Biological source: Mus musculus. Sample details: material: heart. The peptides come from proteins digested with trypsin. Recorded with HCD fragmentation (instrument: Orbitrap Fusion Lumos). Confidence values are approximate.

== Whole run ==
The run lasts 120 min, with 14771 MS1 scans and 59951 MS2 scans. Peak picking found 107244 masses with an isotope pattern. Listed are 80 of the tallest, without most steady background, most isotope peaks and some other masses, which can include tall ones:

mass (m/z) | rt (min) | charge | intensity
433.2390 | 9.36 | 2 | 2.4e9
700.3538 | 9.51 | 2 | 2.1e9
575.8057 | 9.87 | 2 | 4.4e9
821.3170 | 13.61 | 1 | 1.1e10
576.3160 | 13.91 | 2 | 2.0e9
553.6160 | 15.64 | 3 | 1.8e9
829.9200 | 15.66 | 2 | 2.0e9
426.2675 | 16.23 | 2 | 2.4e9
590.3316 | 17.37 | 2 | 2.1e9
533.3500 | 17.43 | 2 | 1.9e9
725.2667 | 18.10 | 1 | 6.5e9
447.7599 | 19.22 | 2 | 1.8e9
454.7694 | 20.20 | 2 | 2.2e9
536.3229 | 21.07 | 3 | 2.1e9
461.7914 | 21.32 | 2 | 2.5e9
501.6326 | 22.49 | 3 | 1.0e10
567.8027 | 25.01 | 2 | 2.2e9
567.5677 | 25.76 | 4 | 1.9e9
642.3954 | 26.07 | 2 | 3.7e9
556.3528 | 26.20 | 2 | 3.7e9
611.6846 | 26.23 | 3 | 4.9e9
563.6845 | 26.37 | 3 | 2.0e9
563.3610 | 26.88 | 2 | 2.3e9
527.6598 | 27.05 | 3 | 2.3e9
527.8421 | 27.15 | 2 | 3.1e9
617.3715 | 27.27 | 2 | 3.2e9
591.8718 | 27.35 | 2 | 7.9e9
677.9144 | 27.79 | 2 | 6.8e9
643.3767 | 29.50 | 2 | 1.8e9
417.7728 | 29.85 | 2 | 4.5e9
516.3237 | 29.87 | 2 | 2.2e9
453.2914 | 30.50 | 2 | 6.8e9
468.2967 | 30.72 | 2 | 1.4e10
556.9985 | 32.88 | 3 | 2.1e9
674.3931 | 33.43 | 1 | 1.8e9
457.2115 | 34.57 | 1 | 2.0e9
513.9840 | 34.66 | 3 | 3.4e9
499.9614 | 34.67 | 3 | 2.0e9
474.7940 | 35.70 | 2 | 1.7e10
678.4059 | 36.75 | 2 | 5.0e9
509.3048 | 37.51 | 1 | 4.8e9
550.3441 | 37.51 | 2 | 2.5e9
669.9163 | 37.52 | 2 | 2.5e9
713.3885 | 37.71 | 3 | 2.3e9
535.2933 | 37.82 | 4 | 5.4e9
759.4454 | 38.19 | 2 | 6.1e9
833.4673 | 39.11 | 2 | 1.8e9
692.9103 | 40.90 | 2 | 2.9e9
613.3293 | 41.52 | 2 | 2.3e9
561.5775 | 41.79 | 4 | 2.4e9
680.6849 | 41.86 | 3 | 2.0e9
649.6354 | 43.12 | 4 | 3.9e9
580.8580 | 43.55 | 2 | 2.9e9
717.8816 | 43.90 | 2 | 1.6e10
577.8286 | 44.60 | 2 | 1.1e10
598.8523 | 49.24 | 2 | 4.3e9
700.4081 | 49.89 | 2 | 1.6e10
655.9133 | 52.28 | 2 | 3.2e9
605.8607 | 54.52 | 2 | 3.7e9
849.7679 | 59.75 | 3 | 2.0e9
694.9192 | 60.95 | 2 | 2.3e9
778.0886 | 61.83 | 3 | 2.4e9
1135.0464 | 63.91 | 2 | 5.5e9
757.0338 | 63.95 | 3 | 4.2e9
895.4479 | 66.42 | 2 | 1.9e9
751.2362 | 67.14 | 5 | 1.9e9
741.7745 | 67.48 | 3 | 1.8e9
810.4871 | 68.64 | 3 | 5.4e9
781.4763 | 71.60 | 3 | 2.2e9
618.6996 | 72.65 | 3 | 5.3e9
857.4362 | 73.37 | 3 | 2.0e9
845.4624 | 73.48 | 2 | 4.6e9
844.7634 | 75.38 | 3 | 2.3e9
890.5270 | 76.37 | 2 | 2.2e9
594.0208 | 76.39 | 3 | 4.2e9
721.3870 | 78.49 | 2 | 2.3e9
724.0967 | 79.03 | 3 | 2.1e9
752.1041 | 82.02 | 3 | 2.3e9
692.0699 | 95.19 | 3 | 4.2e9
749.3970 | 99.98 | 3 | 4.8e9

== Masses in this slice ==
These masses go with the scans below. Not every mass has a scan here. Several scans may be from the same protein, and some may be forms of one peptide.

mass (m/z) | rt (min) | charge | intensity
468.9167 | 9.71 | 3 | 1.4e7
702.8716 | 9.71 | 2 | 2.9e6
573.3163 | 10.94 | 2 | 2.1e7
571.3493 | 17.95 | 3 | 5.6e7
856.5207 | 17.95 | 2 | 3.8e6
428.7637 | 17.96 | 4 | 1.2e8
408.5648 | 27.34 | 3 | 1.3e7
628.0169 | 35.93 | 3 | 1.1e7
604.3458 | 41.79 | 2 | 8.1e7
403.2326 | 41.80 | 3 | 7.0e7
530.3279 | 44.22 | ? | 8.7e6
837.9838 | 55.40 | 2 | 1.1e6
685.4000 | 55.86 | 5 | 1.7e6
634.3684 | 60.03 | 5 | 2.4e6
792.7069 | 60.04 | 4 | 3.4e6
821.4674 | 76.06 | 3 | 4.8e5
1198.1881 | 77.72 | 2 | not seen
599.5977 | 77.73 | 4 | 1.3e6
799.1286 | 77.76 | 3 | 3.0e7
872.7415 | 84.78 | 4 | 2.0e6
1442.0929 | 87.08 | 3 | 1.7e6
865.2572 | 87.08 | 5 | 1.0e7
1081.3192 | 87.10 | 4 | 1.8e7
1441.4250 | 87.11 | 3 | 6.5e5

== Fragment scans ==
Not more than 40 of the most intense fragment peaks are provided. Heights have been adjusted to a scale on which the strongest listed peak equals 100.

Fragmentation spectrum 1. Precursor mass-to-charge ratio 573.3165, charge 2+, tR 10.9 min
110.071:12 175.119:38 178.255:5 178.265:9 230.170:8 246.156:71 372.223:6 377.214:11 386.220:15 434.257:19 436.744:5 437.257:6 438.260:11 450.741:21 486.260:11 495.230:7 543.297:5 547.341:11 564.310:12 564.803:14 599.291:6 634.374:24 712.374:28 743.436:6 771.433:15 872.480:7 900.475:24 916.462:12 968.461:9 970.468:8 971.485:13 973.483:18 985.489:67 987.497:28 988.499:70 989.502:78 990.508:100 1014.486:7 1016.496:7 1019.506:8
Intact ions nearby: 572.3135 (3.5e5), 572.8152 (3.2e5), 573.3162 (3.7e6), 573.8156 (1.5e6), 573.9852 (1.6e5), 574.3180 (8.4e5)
Sequence: [TMTpro]-ELSHEAR
Assignment confidence: near certain
Peak identities: 110.071 immonium H; 175.119 y1; 246.156 y2; 377.214 b4-H2O++; 386.220 b4++; 434.257 b1; 450.741 b5++; 486.260 b6++; 495.230 y4-NH3; 547.341 b2; 564.310 prec-H2O++; 564.803 prec-NH3++; 599.291 y5; 634.374 b3; 712.374 y6; 743.436 a4; 771.433 b4; 872.480 a5; 900.475 b5

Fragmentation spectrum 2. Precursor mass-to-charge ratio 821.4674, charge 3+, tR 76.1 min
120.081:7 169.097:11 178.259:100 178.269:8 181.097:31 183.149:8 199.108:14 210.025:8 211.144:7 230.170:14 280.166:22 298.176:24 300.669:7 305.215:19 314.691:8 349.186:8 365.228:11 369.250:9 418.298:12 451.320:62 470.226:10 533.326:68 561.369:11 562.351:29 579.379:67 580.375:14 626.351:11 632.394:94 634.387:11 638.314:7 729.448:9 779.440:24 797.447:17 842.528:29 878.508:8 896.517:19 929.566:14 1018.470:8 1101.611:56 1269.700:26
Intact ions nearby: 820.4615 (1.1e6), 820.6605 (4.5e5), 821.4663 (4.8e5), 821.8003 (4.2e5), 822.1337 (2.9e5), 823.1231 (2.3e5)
Sequence: [TMTpro]-LDVPISGDPAPTVVW[Dioxidation]QK[TMTpro]
Assignment confidence: very likely
Peak identities: 169.097 internal PA; 181.097 internal PT-H2O; 183.149 internal PI-CO; 199.108 internal PT; 211.144 internal PI; 280.166 internal PIS-H2O; 298.176 internal PIS; 305.215 cleaved tag; 418.298 b1; 451.320 y1; 470.226 internal PISGD; 533.326 b2; 561.369 y2-H2O; 562.351 y2-NH3; 579.379 y2; 632.394 b3; 729.448 b4; 779.440 y3-H2O; 797.447 y3; 842.528 b5; 878.508 y4-H2O; 896.517 y4; 929.566 b6; 1101.611 b8; 1269.700 b10

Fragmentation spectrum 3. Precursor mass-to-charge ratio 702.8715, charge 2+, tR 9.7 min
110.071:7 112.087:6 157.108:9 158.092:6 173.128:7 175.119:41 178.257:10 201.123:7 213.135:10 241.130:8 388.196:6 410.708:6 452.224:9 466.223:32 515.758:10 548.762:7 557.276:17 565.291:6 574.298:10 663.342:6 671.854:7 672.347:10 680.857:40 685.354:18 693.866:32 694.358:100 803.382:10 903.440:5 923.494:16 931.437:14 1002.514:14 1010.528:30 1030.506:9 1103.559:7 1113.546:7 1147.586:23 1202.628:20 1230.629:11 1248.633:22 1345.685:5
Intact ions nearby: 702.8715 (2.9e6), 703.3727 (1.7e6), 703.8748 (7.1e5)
Sequence: RTHSGTYQVTVR
Assignment confidence: near certain
Peak identities: 110.071 immonium H; 112.087 immonium R-NH3; 157.108 y1-H2O; 158.092 y1-NH3; 173.128 internal VT-CO; 175.119 y1; 201.123 internal VT; 241.130 b2-NH3; 466.223 b8++; 515.758 b9++; 557.276 b10-H2O++; 565.291 y10-H2O++; 574.298 y10++; 693.866 prec-H2O++; 694.358 prec-NH3++; 803.382 b7; 903.440 a8; 923.494 y8; 931.437 b8; 1002.514 a9; 1010.528 y9; 1030.506 b9; 1113.546 b10-H2O; 1147.586 y10; 1202.628 a11; 1230.629 b11; 1248.633 y11

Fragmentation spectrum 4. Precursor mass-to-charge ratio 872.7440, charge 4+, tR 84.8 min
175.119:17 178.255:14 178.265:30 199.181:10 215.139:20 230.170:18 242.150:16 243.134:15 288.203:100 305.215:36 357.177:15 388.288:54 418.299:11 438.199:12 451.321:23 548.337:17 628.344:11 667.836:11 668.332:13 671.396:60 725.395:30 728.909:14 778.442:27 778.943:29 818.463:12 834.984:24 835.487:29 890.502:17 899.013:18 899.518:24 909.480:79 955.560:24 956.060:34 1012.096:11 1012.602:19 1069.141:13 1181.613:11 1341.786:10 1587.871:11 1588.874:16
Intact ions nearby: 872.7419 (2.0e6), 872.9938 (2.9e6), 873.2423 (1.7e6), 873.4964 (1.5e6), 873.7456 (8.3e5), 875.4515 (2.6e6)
Sequence: IENM[Oxidation]EDK[TMTpro]ATLILQIVDK[TMTpro]PSPPQDIR
Assignment confidence: near certain
Peak identities: 175.119 y1; 215.139 a2; 242.150 internal LQ; 243.134 b2; 288.203 y2; 305.215 cleaved tag; 357.177 b3; 438.199 internal PPQD; 548.337 internal DK[TMTpro]; 628.344 y5; 667.836 b9-H2O++; 668.332 b9-NH3++; 671.396 y9++; 725.395 y6; 728.909 y10++; 778.442 y11++; 778.943 y11++ 13C; 834.984 y12++; 835.487 y12++ 13C; 890.502 y13-NH3++; 899.013 y13++; 899.518 y13++ 13C; 909.480 y8; 955.560 y14++; 956.060 y14++ 13C; 1012.096 y15++; 1012.602 y15++ 13C; 1341.786 y9

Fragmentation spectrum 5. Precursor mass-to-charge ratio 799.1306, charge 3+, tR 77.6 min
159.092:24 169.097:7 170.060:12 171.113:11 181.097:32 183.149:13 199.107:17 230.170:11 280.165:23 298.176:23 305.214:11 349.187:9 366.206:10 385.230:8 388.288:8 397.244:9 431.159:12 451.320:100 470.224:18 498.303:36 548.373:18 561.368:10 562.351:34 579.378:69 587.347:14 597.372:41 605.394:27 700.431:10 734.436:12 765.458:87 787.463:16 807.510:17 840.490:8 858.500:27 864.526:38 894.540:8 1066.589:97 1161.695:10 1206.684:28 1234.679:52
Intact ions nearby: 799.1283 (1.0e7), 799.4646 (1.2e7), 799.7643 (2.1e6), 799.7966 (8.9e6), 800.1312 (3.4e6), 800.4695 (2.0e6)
Sequence: LRLDVPISGDPAPTVVWQK[TMTpro]
Assignment confidence: near certain
Peak identities: 159.092 immonium W; 169.097 internal PA; 171.113 internal PT-CO; 181.097 internal PT-H2O; 199.107 internal PT; 280.165 internal PIS-H2O; 298.176 internal PIS; 305.214 cleaved tag; 397.244 internal VPIS; 451.320 y1; 470.224 internal PISGD; 498.303 b4; 561.368 y2-H2O; 562.351 y2-NH3; 579.378 y2; 597.372 b5; 765.458 y3; 807.510 b7; 864.526 y4; 894.540 b8; 1066.589 b10; 1161.695 y7; 1206.684 a12; 1234.679 b12

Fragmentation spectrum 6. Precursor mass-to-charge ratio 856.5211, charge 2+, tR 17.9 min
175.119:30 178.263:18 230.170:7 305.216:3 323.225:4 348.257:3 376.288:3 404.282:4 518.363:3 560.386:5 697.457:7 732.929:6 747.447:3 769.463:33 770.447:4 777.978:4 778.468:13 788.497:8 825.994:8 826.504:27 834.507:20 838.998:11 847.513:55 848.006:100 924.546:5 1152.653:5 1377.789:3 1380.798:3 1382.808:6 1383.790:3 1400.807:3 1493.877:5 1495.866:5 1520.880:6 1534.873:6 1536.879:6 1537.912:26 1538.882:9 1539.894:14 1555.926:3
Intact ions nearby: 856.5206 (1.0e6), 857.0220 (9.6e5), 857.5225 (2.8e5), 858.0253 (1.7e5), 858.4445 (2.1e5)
Sequence: [TMTpro]-VRVETTK[TMTpro]DR
Assignment confidence: very likely
Peak identities: 175.119 y1; 305.216 cleaved tag; 376.288 a1; 404.282 b1; 560.386 b2; 769.463 b8++; 788.497 b4; 847.513 prec-H2O++; 848.006 prec-NH3++; 924.546 y5; 1152.653 y7; 1520.880 b8-NH3; 1537.912 b8

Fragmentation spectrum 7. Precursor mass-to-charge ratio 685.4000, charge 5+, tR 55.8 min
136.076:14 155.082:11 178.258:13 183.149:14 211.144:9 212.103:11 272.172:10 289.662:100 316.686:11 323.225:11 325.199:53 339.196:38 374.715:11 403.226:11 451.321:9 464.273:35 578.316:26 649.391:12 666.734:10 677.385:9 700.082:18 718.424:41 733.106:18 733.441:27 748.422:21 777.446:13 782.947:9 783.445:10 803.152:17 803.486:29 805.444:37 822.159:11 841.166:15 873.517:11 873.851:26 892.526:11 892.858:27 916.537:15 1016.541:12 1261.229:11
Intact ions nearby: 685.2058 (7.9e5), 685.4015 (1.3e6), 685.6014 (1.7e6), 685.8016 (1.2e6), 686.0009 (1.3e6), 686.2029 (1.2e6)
Sequence: VRAHNVAGPGGPIVTK[TMTpro]EPVTVQEILQRPR
Assignment confidence: very likely
Peak identities: 155.082 internal GP; 183.149 internal PI-CO; 211.144 internal PI; 212.103 internal GPG; 272.172 y2; 289.662 b5++; 339.196 b6++; 374.715 b7++; 403.226 b8++; 464.273 b4; 578.316 b5; 649.391 a6; 677.385 b6; 700.082 y15+++; 718.424 y12++; 733.106 y16+++; 733.441 y16+++ 13C; 748.422 b7; 777.446 a8; 782.947 y13++; 783.445 y13++ 13C; 803.152 y18+++; 803.486 y18+++ 13C; 805.444 b8; 822.159 y19+++; 841.166 y20+++; 873.517 y21+++; 873.851 y21+++ 13C; 892.526 y22+++; 892.858 y22+++ 13C; 1016.541 b11

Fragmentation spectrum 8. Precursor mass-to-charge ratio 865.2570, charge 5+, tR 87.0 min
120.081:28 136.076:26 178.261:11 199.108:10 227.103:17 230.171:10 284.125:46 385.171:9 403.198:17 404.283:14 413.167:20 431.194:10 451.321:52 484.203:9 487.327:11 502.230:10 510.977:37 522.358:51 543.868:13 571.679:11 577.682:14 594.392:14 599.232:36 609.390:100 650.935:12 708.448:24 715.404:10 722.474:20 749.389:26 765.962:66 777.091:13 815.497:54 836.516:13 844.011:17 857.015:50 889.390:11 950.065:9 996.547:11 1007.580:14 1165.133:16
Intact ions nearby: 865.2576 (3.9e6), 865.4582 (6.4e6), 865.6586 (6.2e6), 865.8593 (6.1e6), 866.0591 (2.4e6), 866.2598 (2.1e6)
Sequence: [TMTpro]-VHK[TMTpro]LTIDDVTPADEADYSFVPEGFAC[Carbamidomethyl]NLSAK[TMTpro]
Assignment confidence: near certain
Peak identities: 120.081 immonium F; 136.076 immonium Y; 199.108 internal TP; 227.103 internal PE; 284.125 internal PAD; 385.171 internal TPAD; 404.283 b1; 413.167 internal PADE; 431.194 internal PEGF; 451.321 y1; 484.203 internal PADEA; 487.327 b3++; 502.230 internal PEGFA; 510.977 b8+++; 522.358 y2; 543.868 b4++; 577.682 b10+++; 594.392 b5++; 599.232 internal PADEAD; 609.390 y3; 650.935 b6++; 708.448 b7++; 722.474 y4; 749.389 y11++; 765.962 b8++; 777.091 b16+++; 815.497 b9++; 836.516 y5; 857.015 b10-H2O++; 950.065 b12++; 996.547 y6; 1007.580 b13++; 1165.133 b16++

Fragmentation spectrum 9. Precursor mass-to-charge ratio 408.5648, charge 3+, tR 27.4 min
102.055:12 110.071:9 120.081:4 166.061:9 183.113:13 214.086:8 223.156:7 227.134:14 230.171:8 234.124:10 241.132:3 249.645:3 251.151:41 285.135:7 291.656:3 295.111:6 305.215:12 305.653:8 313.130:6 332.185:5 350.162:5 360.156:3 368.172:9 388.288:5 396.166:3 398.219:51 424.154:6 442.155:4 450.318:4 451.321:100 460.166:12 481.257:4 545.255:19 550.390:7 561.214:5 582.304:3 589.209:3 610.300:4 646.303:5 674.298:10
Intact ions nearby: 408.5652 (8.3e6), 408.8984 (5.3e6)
Sequence: LHFM[Oxidation]EVK[TMTpro]
Assignment confidence: near certain
Peak identities: 102.055 immonium E; 110.071 immonium H; 120.081 immonium F; 223.156 a2; 251.151 b2; 285.135 internal HF; 295.111 internal FM[Oxidation]; 305.215 cleaved tag; 398.219 b3; 424.154 internal FM[Oxidation]E; 451.321 y1; 481.257 b4-CH4SO; 545.255 b4; 550.390 y2; 561.214 internal HFM[Oxidation]E; 610.300 b5-CH4SO; 646.303 a5; 674.298 b5

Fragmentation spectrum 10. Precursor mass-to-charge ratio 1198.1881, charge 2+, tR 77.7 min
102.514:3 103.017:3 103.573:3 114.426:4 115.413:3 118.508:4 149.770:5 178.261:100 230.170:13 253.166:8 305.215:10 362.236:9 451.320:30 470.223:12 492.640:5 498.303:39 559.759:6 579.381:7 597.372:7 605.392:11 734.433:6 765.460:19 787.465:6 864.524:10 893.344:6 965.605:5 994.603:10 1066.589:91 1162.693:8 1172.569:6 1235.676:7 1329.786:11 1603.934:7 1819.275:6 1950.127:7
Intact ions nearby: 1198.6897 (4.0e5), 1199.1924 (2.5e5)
The same neutral mass as scan 5, at another charge and at about the same time. The peaks in common include that scan's b4, b5, b10, y1, y2, y3 and y4.
Sequence: LRLDVPISGDPAPTVVWQK[TMTpro]
Assignment confidence: very likely
Peak identities: 253.166 b2-NH3; 305.215 cleaved tag; 451.320 y1; 470.223 internal PISGD; 498.303 b4; 579.381 y2; 597.372 b5; 765.460 y3; 864.524 y4; 1066.589 b10; 1329.786 y9

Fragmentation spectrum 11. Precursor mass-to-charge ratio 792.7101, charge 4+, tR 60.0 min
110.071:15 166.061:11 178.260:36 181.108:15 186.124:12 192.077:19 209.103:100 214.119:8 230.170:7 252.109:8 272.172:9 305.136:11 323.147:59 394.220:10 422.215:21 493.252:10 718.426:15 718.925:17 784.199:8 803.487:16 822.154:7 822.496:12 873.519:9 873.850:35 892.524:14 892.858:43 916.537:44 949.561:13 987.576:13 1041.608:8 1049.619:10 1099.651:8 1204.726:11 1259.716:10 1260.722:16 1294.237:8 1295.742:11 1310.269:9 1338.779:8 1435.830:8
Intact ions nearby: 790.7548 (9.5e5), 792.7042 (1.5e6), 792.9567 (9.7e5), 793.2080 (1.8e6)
Compared with scan 7, the neutral mass is about 255.15 Da lighter. Recurring here: that scan's y2, y12++, y19+++, y21+++ and y22+++.
Sequence: AHNVAGPGGPIVTK[TMTpro]EPVTVQEILQRPR
Assignment confidence: very likely
Peak identities: 110.071 immonium H; 181.108 a2; 186.124 internal NV-CO; 209.103 b2; 214.119 internal NV; 252.109 internal HN; 272.172 y2; 305.136 b3-H2O; 323.147 b3; 394.220 a4; 422.215 b4; 493.252 b5; 718.426 y12++; 718.925 y12++ 13C; 822.154 y19+++; 822.496 y19+++ 13C; 873.519 y21+++; 892.524 y22+++; 892.858 y22+++ 13C; 1049.619 y15++; 1338.779 y11; 1435.830 y12

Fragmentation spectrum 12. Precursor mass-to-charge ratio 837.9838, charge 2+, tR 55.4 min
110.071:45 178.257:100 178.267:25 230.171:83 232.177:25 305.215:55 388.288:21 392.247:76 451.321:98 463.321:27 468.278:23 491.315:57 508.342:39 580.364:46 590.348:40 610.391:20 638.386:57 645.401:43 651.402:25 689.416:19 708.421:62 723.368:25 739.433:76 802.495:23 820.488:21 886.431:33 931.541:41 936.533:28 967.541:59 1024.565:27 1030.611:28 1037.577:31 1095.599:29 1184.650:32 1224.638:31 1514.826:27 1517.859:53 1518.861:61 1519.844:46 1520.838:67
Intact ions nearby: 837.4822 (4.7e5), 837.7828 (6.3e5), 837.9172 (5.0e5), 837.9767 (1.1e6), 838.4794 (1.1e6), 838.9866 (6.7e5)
Sequence: [TMTpro]-SVFTVEGAEK[TMTpro]
Assignment confidence: near certain
Peak identities: 305.215 cleaved tag; 392.247 b1; 451.321 y1; 463.321 a2; 491.315 b2; 580.364 y2; 610.391 a3; 638.386 b3; 651.402 y3; 708.421 y4; 739.433 b4; 820.488 b5-H2O; 936.533 y6; 967.541 b6; 1024.565 b7; 1037.577 y7; 1095.599 b8; 1184.650 y8; 1224.638 b9

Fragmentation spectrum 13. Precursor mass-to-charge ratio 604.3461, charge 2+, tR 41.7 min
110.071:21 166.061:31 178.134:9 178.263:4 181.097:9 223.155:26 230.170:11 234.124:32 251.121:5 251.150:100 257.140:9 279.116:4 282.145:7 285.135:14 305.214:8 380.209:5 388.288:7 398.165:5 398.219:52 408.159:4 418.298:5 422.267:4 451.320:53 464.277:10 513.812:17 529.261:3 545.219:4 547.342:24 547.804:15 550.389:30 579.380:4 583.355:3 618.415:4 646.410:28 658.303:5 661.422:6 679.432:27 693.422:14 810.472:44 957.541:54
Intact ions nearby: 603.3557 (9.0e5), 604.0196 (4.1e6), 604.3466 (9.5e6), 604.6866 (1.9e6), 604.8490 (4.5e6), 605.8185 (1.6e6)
Against scan 9, this peptide measures about 15.99 Da lighter. Recurring here: that scan's b2, b3, y1 and y2. Moved by the same mass: scan 9's b4 to 529.261, b5 to 658.303.
Sequence: LHFMEVK[TMTpro]
Assignment confidence: near certain
Peak identities: 110.071 immonium H; 223.155 a2; 251.121 internal FM-CO; 251.150 b2; 257.140 internal HF-CO; 279.116 internal FM; 285.135 internal HF; 305.214 cleaved tag; 380.209 b3-H2O; 398.219 b3; 408.159 internal FME; 451.320 y1; 529.261 b4; 545.219 internal HFME; 547.804 y6++; 550.389 y2; 658.303 b5; 661.422 y3-H2O; 679.432 y3; 810.472 y4; 957.541 y5

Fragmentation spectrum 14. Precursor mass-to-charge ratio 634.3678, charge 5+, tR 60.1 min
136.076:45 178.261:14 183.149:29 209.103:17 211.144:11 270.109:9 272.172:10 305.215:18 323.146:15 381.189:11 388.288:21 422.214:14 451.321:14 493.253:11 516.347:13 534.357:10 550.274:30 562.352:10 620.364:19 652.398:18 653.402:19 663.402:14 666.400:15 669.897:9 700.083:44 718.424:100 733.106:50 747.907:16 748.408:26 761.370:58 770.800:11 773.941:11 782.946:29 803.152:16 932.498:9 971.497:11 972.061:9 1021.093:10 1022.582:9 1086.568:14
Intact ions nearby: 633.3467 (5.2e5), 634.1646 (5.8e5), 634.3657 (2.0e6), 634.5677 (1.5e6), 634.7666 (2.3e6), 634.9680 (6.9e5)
Same neutral mass as scan 11, at another charge and at about the same time. The peaks in common include scan 11's b2, b3, b4, b5, y2 and y12++.
Sequence: AHNVAGPGGPIVTK[TMTpro]EPVTVQEILQRPR
Assignment confidence: near certain
Peak identities: 183.149 internal PI-CO; 209.103 b2; 211.144 internal PI; 272.172 y2; 305.215 cleaved tag; 323.146 b3; 381.189 b9++; 422.214 b4; 493.253 b5; 516.347 internal TK[TMTpro]-H2O; 534.357 internal TK[TMTpro]; 550.274 b6; 562.352 internal K[TMTpro]E; 620.364 y10++; 663.402 internal TK[TMTpro]E; 666.400 y14+++; 669.897 y11++; 700.083 y15+++; 718.424 y12++; 733.106 y16+++; 761.370 b9; 770.800 y17+++; 773.941 y13-H2O++; 782.946 y13++; 803.152 y18+++; 1022.582 y8-NH3

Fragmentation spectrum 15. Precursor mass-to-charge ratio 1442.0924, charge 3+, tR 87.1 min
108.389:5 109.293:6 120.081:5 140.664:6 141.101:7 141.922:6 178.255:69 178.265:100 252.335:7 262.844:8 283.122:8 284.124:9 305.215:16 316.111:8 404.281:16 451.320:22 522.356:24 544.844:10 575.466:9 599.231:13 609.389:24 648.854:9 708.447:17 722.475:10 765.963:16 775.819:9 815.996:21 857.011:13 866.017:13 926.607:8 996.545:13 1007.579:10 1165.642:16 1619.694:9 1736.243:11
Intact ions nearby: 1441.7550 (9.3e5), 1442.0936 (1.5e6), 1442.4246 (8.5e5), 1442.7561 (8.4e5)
Sequence: [TMTpro]-VHK[TMTpro]LTIDDVTPADEADYSFVPEGFAC[Carbamidomethyl]NLSAK[TMTpro] isolated at M+2
Assignment confidence: very likely
Peak identities: 120.081 immonium F; 284.124 internal PAD; 305.215 cleaved tag; 404.281 b1; 451.320 y1; 522.356 y2; 599.231 internal PADEAD; 609.389 y3; 708.447 b7++; 722.475 y4; 765.963 b8++; 857.011 b10-H2O++; 866.017 b10++; 996.545 y6; 1007.579 b13++

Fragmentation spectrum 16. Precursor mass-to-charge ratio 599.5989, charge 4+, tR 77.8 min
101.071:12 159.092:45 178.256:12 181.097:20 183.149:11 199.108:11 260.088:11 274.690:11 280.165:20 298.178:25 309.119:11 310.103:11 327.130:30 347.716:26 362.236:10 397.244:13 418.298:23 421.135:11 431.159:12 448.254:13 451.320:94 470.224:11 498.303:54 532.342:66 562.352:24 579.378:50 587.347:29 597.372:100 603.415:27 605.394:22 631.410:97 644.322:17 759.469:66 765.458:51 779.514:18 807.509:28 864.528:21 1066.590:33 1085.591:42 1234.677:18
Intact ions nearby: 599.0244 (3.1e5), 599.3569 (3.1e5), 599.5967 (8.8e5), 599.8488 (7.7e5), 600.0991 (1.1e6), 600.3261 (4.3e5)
Same neutral mass as scan 5, in a different charge state and at about the same time. Shared peaks include scan 5's b5, b7, b10, b12, y1, y2, y3 and y4.
Sequence: LRLDVPISGDPAPTVVWQK[TMTpro]
Assignment confidence: near certain
Peak identities: 101.071 immonium Q; 159.092 immonium W; 181.097 internal PT-H2O; 199.108 internal PT; 260.088 internal SGD; 280.165 internal PIS-H2O; 298.178 internal PIS; 347.716 b6++; 397.244 internal VPIS; 451.320 y1; 470.224 internal PISGD; 498.303 b4; 562.352 y2-NH3; 579.378 y2; 597.372 b5; 765.458 y3; 779.514 a7; 807.509 b7; 864.528 y4; 1066.590 b10; 1234.677 b12

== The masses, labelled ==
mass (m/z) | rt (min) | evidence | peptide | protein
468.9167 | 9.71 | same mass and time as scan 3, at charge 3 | RTHSGTYQVTVR | Mybpc3
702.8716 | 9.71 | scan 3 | RTHSGTYQVTVR | Mybpc3
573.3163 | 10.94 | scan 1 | [TMTpro]-ELSHEAR | Mybpc3
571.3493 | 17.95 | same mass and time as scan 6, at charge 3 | [TMTpro]-VRVETTK[TMTpro]DR | Mybpc3
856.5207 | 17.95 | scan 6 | [TMTpro]-VRVETTK[TMTpro]DR | Mybpc3
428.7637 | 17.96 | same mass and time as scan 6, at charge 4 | [TMTpro]-VRVETTK[TMTpro]DR | Mybpc3
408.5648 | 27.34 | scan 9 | LHFM[Oxidation]EVK[TMTpro] | Mybpc3
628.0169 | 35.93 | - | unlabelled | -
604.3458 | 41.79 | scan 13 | LHFMEVK[TMTpro] | Mybpc3
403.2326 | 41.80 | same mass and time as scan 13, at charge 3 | LHFMEVK[TMTpro] | Mybpc3
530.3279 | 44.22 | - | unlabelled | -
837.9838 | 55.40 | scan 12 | [TMTpro]-SVFTVEGAEK[TMTpro] | Mybpc3
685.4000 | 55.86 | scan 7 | VRAHNVAGPGGPIVTK[TMTpro]EPVTVQEILQRPR | Mybpc3
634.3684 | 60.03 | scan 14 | AHNVAGPGGPIVTK[TMTpro]EPVTVQEILQRPR | Mybpc3
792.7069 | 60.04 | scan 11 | AHNVAGPGGPIVTK[TMTpro]EPVTVQEILQRPR | Mybpc3
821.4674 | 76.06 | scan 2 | [TMTpro]-LDVPISGDPAPTVVW[Dioxidation]QK[TMTpro] | Mybpc3
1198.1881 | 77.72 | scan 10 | LRLDVPISGDPAPTVVWQK[TMTpro] | Mybpc3
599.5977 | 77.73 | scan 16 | LRLDVPISGDPAPTVVWQK[TMTpro] | Mybpc3
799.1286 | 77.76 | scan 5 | LRLDVPISGDPAPTVVWQK[TMTpro] | Mybpc3
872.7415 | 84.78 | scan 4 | IENM[Oxidation]EDK[TMTpro]ATLILQIVDK[TMTpro]PSPPQDIR | Mybpc3
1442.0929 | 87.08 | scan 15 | [TMTpro]-VHK[TMTpro]LTIDDVTPADEADYSFVPEGFAC[Carbamidomethyl]NLSAK[TMTpro] isolated at M+2 | Mybpc3
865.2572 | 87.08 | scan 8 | [TMTpro]-VHK[TMTpro]LTIDDVTPADEADYSFVPEGFAC[Carbamidomethyl]NLSAK[TMTpro] | Mybpc3
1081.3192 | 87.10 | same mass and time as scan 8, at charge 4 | [TMTpro]-VHK[TMTpro]LTIDDVTPADEADYSFVPEGFAC[Carbamidomethyl]NLSAK[TMTpro] | Mybpc3
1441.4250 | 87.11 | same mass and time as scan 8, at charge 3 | [TMTpro]-VHK[TMTpro]LTIDDVTPADEADYSFVPEGFAC[Carbamidomethyl]NLSAK[TMTpro] | Mybpc3

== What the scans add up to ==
- Scans 1, 2, 3, 4, 5, 6, 7, 8, 9, 10, 11, 12, 13, 14, 15 and 16: 11 peptides of Myosin-binding protein C, cardiac-type (Mybpc3, O70468). These scans cover residues 594-631, 663-681, 721-739, 824-830, 940-968 and 1033-1069 of its 1270 residues.